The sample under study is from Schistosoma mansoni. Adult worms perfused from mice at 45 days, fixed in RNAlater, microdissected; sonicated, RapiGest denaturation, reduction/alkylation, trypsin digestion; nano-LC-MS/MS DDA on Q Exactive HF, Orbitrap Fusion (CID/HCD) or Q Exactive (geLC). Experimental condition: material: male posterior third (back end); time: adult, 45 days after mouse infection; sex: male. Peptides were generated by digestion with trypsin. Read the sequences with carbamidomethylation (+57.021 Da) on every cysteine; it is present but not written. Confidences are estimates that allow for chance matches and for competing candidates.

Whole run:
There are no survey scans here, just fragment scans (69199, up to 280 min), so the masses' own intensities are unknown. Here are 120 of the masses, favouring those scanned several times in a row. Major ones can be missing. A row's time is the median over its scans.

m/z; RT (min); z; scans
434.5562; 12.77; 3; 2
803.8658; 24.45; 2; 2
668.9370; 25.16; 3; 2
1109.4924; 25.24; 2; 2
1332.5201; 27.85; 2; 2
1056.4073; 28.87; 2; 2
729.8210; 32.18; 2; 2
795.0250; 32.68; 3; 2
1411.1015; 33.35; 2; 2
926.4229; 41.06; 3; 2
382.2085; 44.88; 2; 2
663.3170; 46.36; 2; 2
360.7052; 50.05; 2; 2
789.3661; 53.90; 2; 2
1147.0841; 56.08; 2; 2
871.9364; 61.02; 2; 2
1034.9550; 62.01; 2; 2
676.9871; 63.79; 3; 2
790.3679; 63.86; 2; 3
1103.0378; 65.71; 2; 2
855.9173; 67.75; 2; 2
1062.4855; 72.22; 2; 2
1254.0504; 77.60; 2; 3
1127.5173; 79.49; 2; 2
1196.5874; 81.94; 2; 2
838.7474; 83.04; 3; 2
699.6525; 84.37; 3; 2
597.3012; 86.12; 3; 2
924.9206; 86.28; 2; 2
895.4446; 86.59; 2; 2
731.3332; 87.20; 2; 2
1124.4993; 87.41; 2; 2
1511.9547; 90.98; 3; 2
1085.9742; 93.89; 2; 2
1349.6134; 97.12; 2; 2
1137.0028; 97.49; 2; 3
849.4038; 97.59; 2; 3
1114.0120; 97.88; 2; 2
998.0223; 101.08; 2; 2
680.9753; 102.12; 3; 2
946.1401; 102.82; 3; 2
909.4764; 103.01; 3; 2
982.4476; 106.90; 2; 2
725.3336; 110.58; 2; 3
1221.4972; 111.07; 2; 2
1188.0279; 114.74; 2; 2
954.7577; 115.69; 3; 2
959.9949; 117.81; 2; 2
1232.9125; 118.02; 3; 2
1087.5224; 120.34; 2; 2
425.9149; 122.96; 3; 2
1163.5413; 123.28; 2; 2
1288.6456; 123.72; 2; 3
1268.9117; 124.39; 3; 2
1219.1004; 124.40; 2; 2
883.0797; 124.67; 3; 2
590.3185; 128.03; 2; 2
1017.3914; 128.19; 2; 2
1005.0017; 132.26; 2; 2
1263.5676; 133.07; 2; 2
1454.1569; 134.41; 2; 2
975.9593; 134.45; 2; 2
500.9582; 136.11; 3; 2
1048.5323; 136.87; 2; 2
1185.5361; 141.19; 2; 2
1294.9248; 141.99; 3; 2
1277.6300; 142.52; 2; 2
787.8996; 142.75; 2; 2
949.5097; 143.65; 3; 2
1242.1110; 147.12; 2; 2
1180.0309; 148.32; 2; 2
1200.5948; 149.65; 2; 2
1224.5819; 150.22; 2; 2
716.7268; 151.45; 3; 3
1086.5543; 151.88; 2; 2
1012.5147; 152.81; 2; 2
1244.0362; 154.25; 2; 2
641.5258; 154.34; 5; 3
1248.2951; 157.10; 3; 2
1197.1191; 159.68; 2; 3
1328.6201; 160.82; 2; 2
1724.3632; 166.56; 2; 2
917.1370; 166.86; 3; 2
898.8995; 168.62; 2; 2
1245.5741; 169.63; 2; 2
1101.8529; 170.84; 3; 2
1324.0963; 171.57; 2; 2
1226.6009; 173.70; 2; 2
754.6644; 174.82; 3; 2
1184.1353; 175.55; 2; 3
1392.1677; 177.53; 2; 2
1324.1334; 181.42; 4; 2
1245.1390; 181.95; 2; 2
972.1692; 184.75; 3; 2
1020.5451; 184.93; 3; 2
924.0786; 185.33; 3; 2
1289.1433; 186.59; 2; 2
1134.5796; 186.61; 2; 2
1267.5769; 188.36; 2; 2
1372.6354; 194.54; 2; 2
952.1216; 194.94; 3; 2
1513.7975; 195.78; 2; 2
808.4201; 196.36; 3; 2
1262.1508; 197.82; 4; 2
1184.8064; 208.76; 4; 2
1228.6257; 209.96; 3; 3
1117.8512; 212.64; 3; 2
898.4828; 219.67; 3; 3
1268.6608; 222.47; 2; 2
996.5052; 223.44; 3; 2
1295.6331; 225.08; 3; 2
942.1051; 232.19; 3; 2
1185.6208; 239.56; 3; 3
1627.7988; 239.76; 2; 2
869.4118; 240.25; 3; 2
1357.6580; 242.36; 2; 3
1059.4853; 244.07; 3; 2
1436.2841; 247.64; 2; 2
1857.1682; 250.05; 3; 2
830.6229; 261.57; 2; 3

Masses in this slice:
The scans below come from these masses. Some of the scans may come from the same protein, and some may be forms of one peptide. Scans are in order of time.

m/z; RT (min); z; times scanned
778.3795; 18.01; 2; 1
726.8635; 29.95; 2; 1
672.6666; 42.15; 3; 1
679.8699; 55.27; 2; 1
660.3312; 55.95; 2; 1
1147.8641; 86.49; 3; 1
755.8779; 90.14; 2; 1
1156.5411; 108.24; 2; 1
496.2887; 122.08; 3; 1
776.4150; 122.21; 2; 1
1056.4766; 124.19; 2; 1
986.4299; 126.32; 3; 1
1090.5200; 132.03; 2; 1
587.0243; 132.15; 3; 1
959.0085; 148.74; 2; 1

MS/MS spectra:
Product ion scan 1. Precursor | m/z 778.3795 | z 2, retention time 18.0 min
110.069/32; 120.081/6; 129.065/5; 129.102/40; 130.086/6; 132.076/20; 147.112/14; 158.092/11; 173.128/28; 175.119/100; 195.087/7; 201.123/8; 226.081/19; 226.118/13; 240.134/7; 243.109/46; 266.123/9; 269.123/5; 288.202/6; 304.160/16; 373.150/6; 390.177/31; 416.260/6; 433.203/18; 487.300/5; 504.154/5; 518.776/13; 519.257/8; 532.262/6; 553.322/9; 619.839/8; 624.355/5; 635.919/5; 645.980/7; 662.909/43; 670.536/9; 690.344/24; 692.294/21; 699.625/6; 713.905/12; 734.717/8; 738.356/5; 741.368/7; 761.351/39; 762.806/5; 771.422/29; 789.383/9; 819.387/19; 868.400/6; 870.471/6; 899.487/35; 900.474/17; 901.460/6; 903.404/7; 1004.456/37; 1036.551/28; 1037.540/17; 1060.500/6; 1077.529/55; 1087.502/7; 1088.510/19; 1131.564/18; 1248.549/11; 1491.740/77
Candidate sequences:
1) DKM(+15.99)EHQFAHQLR | high
Protein: MICOS complex subunit MIC60 (A0A3Q0KGG3)
Peak identities:
* 110.069 = imm. H
* 120.081 = imm. F
* 158.092 = y1-NH3
* 175.119 = y1
* 226.118 = b2-H2O
* 288.202 = y2
* 373.150 = b3-H2O
* 416.260 = y3
* 518.776 = y8^2
* 553.322 = y4
* 624.355 = y5
* 771.422 = y6
* 899.487 = y7
* 1036.551 = y8

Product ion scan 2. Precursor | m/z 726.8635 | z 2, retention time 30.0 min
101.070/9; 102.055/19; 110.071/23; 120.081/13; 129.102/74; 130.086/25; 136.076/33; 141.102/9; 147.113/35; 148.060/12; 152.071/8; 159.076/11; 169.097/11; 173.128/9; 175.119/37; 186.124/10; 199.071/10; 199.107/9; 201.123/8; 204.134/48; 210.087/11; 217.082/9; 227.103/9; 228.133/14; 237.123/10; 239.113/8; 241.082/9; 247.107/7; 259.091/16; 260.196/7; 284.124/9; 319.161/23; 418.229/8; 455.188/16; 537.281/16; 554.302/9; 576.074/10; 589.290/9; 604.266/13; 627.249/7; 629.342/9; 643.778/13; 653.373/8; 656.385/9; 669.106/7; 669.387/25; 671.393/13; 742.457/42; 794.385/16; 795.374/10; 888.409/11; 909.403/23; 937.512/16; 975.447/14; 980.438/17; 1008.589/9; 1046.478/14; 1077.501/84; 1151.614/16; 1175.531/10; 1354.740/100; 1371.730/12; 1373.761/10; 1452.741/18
Candidate sequences:
1) KRAS(+79.97)EVLGNVDGK | moderate
Protein: Major vault protein (A0A5K4F4G0), if the peptide is right
Peak identities:
* 102.055 = imm. E
* 129.102 = y1-H2O
* 130.086 = y1-NH3
* 147.113 = y1
* 186.124 = y2-H2O
* 204.134 = y2
* 319.161 = y3
* 418.229 = y4
* 554.302 = b5-H3PO4
* 589.290 = y6
* 653.373 = b6-H3PO4
* 937.512 = b9-H3PO4
* 1151.614 = b11-H3PO4

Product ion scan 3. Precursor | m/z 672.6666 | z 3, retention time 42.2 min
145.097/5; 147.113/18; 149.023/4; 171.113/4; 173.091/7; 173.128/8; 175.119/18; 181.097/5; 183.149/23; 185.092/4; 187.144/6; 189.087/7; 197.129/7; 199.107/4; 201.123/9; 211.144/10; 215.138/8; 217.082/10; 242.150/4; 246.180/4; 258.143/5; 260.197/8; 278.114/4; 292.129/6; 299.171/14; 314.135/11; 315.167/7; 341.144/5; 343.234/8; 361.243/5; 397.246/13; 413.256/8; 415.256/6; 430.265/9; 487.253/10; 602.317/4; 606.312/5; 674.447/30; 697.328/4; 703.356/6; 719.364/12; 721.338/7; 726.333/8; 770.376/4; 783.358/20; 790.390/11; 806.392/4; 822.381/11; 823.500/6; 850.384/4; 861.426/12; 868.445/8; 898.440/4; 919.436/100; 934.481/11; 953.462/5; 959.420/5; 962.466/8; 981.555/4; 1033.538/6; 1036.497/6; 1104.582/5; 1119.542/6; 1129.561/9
Candidate sequences:
1) DRLM(+15.99)HGGLGTTASTGDSPVK | very high
Protein: Putative liquid facets (A0A3Q0KE09)
Peak identities:
* 147.113 = y1
* 246.180 = y2
* 343.234 = y3
* 430.265 = y4
* 602.317 = y6
* 703.356 = y7
* 726.333 = b6
* 783.358 = b7
* 790.390 = y8
* 861.426 = y9
* 953.462 = b9
* 962.466 = y10
* 1036.497 = b10-H2O

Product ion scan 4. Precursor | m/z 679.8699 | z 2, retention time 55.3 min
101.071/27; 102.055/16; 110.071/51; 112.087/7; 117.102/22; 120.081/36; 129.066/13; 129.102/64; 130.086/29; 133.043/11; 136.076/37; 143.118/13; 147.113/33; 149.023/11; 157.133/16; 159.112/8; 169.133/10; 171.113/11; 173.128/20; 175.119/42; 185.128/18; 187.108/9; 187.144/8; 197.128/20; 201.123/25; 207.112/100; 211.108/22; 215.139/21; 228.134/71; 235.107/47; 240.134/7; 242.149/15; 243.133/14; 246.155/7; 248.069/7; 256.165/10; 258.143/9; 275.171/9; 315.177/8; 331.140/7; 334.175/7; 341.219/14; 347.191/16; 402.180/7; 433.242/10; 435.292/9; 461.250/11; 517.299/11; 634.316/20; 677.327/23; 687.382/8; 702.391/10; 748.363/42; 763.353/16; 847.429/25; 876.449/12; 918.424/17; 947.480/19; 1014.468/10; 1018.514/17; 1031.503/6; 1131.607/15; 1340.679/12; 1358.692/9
Candidate sequences:
1) VQLAALESNSQAK | very high
Protein: Major vault protein (A0A5K4F4G0)
Peak identities:
* 101.071 = imm. Q
* 102.055 = imm. E
* 129.102 = y1-H2O
* 130.086 = y1-NH3
* 147.113 = y1
* 201.123 = y2-NH3
* 211.108 = b2-NH3
* 228.134 = b2
* 256.165 = internal LAA
* 341.219 = b3
* 433.242 = y4
* 634.316 = y6
* 763.353 = y7
* 876.449 = y8
* 947.480 = y9
* 1018.514 = y10
* 1131.607 = y11

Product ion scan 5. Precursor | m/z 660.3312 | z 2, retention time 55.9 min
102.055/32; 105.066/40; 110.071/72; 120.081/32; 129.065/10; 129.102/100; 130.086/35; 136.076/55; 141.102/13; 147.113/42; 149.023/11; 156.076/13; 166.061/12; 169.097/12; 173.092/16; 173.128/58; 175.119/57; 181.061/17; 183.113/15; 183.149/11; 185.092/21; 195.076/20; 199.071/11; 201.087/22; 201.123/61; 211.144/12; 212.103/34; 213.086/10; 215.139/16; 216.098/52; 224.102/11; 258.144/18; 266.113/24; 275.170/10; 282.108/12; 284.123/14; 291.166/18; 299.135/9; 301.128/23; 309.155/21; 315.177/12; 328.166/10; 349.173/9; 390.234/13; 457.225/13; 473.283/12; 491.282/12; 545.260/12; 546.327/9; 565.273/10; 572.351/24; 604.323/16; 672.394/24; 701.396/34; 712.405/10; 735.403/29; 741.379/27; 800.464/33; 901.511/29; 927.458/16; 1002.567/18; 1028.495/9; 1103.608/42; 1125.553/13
Candidate sequences:
1) NPASTNPFTVGSK | very high
Protein: Putative liquid facets (A0A3Q0KE09)
Peak identities:
* 120.081 = imm. F
* 129.102 = y1-H2O
* 130.086 = y1-NH3
* 147.113 = y1
* 195.076 = b2-NH3
* 212.103 = b2
* 266.113 = b3-NH3
* 291.166 = y3
* 390.234 = y4
* 491.282 = y5
* 735.403 = y7
Probable co-eluting peptide: SQTTTVEVNLAR (2+), giving y1 175.119, b2 216.098, y4 473.283, y5 572.351, y6 701.396, y7 800.464, y8 901.511, y10 1103.608

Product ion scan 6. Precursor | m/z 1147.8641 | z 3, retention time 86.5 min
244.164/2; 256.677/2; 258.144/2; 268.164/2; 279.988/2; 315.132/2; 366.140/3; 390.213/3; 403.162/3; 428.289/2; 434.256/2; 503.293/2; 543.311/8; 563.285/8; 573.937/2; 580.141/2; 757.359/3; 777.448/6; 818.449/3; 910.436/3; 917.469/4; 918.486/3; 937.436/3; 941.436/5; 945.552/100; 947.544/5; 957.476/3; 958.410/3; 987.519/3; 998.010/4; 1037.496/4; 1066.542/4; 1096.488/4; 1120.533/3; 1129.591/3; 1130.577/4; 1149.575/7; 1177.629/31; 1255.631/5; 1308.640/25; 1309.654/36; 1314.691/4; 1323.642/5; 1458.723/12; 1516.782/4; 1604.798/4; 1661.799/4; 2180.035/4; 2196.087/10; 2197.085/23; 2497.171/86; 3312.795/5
Candidate sequences: none found

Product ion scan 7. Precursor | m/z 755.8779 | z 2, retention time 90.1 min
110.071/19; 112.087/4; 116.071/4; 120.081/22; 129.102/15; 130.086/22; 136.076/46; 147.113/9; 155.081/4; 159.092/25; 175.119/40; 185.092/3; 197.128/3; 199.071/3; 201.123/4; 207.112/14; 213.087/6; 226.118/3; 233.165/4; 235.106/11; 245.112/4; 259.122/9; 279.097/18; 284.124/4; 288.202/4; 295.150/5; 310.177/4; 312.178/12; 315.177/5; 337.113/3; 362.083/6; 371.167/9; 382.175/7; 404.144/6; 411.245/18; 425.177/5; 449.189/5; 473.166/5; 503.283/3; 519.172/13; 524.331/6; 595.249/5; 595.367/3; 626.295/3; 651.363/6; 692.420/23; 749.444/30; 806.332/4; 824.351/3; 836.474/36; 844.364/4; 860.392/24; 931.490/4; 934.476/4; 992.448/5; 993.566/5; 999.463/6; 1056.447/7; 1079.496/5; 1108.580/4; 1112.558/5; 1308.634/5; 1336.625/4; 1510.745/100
Candidate sequences:
1) SFFLRPGECLER | high
Protein: Major vault protein (A0A5K4F4G0)
Peak identities:
* 112.087 = imm. R-NH3
* 120.081 = imm. F
* 175.119 = y1
* 207.112 = a2
* 235.106 = b2
* 284.124 = internal PGE
* 382.175 = b3
* 651.363 = b5
* 860.392 = y7
* 934.476 = b8
* 999.463 = y8-NH3
* 1112.558 = y9-NH3
* 1308.634 = a11
* 1336.625 = b11
* 1510.745 = parent
Probable co-eluting peptide: NPHSAESTWLSPDAM(+15.99)ANMYK (3+), giving y1 147.113, y2 310.177, y5 626.295, b8 824.351, y7 844.364, y9 1056.447

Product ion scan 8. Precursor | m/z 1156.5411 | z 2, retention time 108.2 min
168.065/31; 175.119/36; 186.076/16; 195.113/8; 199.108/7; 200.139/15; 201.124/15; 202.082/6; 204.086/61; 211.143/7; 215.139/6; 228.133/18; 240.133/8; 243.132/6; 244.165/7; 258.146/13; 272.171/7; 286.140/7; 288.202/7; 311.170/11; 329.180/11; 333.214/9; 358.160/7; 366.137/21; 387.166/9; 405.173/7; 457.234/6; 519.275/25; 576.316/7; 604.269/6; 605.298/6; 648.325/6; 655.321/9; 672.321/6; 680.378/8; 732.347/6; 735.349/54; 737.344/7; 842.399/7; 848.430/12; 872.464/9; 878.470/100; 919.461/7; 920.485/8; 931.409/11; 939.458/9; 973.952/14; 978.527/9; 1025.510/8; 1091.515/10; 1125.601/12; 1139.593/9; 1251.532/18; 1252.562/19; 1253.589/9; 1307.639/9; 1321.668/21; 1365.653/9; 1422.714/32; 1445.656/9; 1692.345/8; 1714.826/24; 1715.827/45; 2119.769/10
Candidate sequences:
1) AKEQFVEDICGDAISEGESVK with an M+1 precursor | high
Protein: Major vault protein (A0A5K4F4G0)
Peak identities:
* 200.139 = b2
* 311.170 = b3-H2O
* 329.180 = b3
* 333.214 = y3
* 358.160 = internal EDI
* 387.166 = internal EQF-H2O
* 405.173 = internal EQF
* 457.234 = b4
* 519.275 = y5
* 648.325 = y6
* 735.349 = y7
* 848.430 = y8
* 919.461 = y9
* 1091.515 = y11
* 1251.532 = y12
* 1445.656 = b13-H2O

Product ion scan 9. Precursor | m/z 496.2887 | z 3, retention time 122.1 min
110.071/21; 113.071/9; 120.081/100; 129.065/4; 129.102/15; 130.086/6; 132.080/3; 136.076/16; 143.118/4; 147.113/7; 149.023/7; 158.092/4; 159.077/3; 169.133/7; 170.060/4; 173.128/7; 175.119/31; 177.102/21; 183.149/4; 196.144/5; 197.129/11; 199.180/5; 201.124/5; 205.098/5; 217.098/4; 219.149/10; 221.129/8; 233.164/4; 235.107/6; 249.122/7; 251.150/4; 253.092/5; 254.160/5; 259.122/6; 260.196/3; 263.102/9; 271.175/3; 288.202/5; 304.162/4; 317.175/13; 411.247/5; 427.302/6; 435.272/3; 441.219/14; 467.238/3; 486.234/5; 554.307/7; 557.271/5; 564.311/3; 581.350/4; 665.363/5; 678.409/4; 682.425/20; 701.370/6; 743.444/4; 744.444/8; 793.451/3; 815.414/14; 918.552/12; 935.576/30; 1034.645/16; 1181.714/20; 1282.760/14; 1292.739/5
Candidate sequences:
1) GFTFVPRPPISIR | very high
Protein: FACT complex subunit SSRP1 (A0A3Q0KPJ4)
Peak identities:
* 120.081 = imm. F
* 158.092 = y1-NH3
* 169.133 = internal VP-CO
* 173.128 = internal IS-CO
* 175.119 = y1
* 177.102 = a2
* 197.129 = internal VP
* 201.124 = internal IS
* 205.098 = b2
* 221.129 = internal FT-CO
* 249.122 = internal FT
* 254.160 = internal PR
* 271.175 = y2-NH3
* 288.202 = y2
* 682.425 = y6
* 918.552 = y8-NH3
* 935.576 = y8
* 1034.645 = y9
* 1181.714 = y10
* 1282.760 = y11

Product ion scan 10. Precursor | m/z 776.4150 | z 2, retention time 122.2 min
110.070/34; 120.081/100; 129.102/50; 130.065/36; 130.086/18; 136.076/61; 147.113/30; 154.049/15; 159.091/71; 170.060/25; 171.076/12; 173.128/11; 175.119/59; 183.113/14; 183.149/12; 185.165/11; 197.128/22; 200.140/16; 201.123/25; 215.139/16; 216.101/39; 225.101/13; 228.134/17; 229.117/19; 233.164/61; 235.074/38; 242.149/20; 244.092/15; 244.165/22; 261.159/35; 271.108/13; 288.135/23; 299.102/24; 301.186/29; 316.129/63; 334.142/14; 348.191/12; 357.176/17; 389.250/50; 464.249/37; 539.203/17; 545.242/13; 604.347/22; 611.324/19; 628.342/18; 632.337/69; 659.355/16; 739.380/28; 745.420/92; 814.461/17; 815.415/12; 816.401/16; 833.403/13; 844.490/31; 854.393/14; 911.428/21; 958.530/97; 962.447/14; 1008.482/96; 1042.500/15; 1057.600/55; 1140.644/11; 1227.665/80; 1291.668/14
Candidate sequences:
1) FISM(+15.99)VNVLGADTLR | very high
Protein: Major vault protein (A0A5K4F4G0)
Peak identities:
* 120.081 = imm. F
* 175.119 = y1
* 233.164 = a2
* 242.149 = internal LGA
* 244.092 = internal GAD
* 261.159 = b2
* 334.142 = internal SM(+15.99)V
* 348.191 = b3
* 357.176 = internal LGAD
* 389.250 = y3
* 632.337 = y6
* 745.420 = y7
* 844.490 = y8
* 958.530 = y9
* 1057.600 = y10
* 1227.665 = y12-CH4SO
* 1291.668 = y12
Probable co-eluting peptide: WELNPGDGAFYGPK (2+), giving y1 147.113, y2 244.165, y3 301.186, b2 316.129, y4 464.249, y7 739.380, y9 911.428, y10 1008.482

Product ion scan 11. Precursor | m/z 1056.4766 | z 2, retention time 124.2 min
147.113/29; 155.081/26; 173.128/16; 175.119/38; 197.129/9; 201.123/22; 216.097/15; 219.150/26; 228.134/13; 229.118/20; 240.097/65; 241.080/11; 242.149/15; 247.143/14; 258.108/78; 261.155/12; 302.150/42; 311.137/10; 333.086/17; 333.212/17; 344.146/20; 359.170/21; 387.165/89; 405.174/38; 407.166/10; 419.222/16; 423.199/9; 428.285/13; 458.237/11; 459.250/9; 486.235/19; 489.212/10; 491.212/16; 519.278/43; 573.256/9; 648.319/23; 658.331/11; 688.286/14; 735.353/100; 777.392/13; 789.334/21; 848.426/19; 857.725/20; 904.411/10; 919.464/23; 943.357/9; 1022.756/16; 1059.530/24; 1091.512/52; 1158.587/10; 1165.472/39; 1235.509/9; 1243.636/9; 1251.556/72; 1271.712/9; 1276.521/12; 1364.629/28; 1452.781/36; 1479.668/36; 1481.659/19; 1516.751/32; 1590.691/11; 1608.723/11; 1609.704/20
Candidate sequences:
1) EQFVEDICGDAISEGESVK | very high
Protein: Major vault protein (A0A5K4F4G0)
Peak identities:
* 147.113 = y1
* 173.128 = internal IS-CO
* 201.123 = internal IS
* 219.150 = internal FV-CO
* 229.118 = internal VE
* 240.097 = b2-H2O
* 241.080 = b2-NH3
* 247.143 = internal FV
* 258.108 = b2
* 333.086 = internal CGD
* 333.212 = y3
* 344.146 = internal VED
* 387.165 = b3-H2O
* 405.174 = b3
* 486.235 = b4-H2O
* 491.212 = internal FVED
* 519.278 = y5
* 648.319 = y6
* 735.353 = y7
* 848.426 = y8
* 919.464 = y9
* 1091.512 = y11
* 1251.556 = y12
* 1364.629 = y13
* 1479.668 = y14
* 1590.691 = y15-H2O
* 1608.723 = y15

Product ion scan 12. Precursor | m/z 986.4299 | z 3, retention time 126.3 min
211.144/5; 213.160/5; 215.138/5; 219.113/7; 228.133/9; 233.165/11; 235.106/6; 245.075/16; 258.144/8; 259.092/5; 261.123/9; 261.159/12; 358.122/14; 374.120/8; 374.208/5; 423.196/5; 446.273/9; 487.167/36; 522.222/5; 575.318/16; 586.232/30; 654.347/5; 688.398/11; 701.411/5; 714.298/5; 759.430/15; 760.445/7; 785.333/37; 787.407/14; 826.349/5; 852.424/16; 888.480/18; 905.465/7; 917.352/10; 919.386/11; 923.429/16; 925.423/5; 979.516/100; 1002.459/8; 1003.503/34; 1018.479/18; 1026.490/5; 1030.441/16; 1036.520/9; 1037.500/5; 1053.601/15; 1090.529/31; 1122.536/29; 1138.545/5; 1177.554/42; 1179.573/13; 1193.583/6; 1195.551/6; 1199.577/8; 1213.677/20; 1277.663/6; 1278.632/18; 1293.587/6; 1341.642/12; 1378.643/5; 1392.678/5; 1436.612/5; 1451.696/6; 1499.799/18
Candidate sequences:
1) FAMNSDHNIFSGDENTSSDEALETAVR | very high
Protein: MICOS complex subunit MIC60 (A0A3Q0KGG3)
Peak identities:
* 219.113 = b2
* 446.273 = y4
* 575.318 = y5
* 688.398 = y6
* 759.430 = y7
* 888.480 = y8
* 917.352 = b8
* 1003.503 = y9
* 1030.441 = b9
* 1090.529 = y10
* 1177.554 = y11
* 1278.632 = y12
* 1392.678 = y13
* 1436.612 = b13

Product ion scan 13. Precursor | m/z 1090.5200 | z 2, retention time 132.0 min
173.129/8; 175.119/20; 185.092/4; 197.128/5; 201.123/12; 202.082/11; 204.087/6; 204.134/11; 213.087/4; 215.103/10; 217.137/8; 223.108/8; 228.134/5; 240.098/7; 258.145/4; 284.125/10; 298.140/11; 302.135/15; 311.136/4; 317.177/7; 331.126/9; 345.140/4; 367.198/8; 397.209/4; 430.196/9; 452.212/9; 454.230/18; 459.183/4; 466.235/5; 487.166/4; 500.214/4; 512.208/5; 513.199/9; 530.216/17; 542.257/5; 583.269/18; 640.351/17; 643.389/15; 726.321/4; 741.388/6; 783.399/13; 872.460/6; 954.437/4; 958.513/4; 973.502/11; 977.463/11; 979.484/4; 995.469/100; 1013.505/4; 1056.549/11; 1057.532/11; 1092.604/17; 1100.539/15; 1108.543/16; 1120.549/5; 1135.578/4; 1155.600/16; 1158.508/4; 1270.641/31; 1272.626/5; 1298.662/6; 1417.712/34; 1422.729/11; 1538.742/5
Candidate sequences:
1) NSEQAIDSNIIPDSIESYGK | very high
Protein: MICOS complex subunit MIC60 (A0A3Q0KGG3)
Peak identities:
* 202.082 = b2
* 204.134 = y2
* 331.126 = b3
* 345.140 = internal SEQ
* 367.198 = y3
* 430.196 = internal IDSN
* 454.230 = y4
* 459.183 = b4
* 512.208 = b5-H2O
* 513.199 = b5-NH3
* 530.216 = b5
* 583.269 = y5
* 783.399 = y7
* 977.463 = y9-H2O
* 995.469 = y9
* 1108.543 = y10
* 1422.729 = y13

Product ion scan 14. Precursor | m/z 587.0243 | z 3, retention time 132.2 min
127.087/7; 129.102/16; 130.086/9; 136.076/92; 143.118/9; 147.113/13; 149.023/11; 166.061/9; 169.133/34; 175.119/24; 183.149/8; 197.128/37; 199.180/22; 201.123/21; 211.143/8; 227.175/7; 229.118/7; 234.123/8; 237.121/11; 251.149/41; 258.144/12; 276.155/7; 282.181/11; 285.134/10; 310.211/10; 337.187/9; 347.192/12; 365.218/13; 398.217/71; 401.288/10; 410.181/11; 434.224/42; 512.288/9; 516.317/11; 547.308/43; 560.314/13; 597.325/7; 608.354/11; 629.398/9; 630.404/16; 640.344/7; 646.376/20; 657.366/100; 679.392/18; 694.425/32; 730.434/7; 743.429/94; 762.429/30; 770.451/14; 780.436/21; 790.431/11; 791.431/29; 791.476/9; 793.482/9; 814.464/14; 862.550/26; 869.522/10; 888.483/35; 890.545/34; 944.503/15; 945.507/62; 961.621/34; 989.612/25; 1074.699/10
Candidate sequences:
1) DIVRPLPVVLPNSALR | very high
Protein: Major vault protein (A0A5K4F4G0)
Peak identities:
* 175.119 = y1
* 201.123 = a2
* 229.118 = b2
* 310.211 = internal LPV
* 560.314 = y5
* 640.344 = y6-NH3
* 657.366 = y6
* 694.425 = b6
* 770.451 = y7
* 791.476 = b7
* 862.550 = a8
* 869.522 = y8
* 890.545 = b8
* 961.621 = a9
* 989.612 = b9
Probable co-eluting peptide: IHFPLATYAPVISAEK (3+), giving y1 147.113, b2 251.149, y2 276.155, y3 347.192, b3 398.217, y4 434.224, y5 547.308, b5 608.354, y6 646.376, b6 679.392, y7 743.429, b7 780.436, y8 814.464

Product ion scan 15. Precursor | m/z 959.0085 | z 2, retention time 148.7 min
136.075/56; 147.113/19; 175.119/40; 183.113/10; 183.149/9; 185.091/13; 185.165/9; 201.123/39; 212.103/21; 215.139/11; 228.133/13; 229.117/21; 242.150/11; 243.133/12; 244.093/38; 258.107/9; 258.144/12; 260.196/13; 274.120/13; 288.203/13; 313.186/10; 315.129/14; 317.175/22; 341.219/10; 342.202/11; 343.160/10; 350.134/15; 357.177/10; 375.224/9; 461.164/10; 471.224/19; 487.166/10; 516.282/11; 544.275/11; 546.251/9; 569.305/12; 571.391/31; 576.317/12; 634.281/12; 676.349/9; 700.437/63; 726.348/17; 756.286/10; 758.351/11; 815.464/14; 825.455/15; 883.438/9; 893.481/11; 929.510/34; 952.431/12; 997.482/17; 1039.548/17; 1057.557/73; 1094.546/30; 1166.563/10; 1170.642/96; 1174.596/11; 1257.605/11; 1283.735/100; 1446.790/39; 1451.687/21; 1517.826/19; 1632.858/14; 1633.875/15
Candidate sequences:
1) GVQDAYILQNDEGLILR | very high
Protein: Major vault protein (A0A5K4F4G0)
Peak identities:
* 136.075 = imm. Y
* 175.119 = y1
* 228.133 = internal VQ
* 242.150 = internal LQ
* 244.093 = internal QD
* 288.203 = y2
* 315.129 = internal QDA
* 343.160 = internal VQD
* 350.134 = internal DAY
* 471.224 = b5
* 571.391 = y5
* 634.281 = b6
* 700.437 = y6
* 815.464 = y7
* 929.510 = y8
* 1039.548 = y9-H2O
* 1057.557 = y9
* 1170.642 = y10
* 1283.735 = y11
* 1446.790 = y12
* 1517.826 = y13
* 1632.858 = y14
* 1633.875 = y14 isotope

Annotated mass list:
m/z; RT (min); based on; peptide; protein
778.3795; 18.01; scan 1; DKM(+15.99)EHQFAHQLR; MICOS complex subunit MIC60 (A0A3Q0KGG3)
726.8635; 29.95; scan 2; KRAS(+79.97)EVLGNVDGK (uncertain); Major vault protein (A0A5K4F4G0), if the peptide is right
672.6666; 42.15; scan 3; DRLM(+15.99)HGGLGTTASTGDSPVK; Putative liquid facets (A0A3Q0KE09)
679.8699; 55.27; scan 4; VQLAALESNSQAK; Major vault protein (A0A5K4F4G0)
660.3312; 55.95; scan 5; NPASTNPFTVGSK; Putative liquid facets (A0A3Q0KE09)
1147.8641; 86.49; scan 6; unknown; -
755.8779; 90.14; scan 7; SFFLRPGECLER; Major vault protein (A0A5K4F4G0)
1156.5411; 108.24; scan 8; AKEQFVEDICGDAISEGESVK with an M+1 precursor; Major vault protein (A0A5K4F4G0)
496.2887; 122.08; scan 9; GFTFVPRPPISIR; FACT complex subunit SSRP1 (A0A3Q0KPJ4)
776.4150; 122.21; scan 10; FISM(+15.99)VNVLGADTLR; Major vault protein (A0A5K4F4G0)
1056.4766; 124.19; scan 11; EQFVEDICGDAISEGESVK; Major vault protein (A0A5K4F4G0)
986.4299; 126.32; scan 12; FAMNSDHNIFSGDENTSSDEALETAVR; MICOS complex subunit MIC60 (A0A3Q0KGG3)
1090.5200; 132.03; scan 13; NSEQAIDSNIIPDSIESYGK; MICOS complex subunit MIC60 (A0A3Q0KGG3)
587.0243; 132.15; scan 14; DIVRPLPVVLPNSALR; Major vault protein (A0A5K4F4G0)
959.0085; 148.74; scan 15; GVQDAYILQNDEGLILR; Major vault protein (A0A5K4F4G0)

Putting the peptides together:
- Scans 1, 12 and 13: 3 peptides of MICOS complex subunit MIC60 (A0A3Q0KGG3). These scans cover residues 268-287, 450-461 and 671-697 of its 746 residues.
- Scans 3 and 5: 2 peptides of Putative liquid facets (A0A3Q0KE09). These scans cover residues 148-167 and 485-497 of its 594 residues.
- Scans 4, 7, 8, 10, 11, 14 and 15: 7 peptides of Major vault protein (A0A5K4F4G0). These scans cover residues 109-124, 308-357, 710-722 and 794-807 of its 870 residues. Scan 2 may belong here too.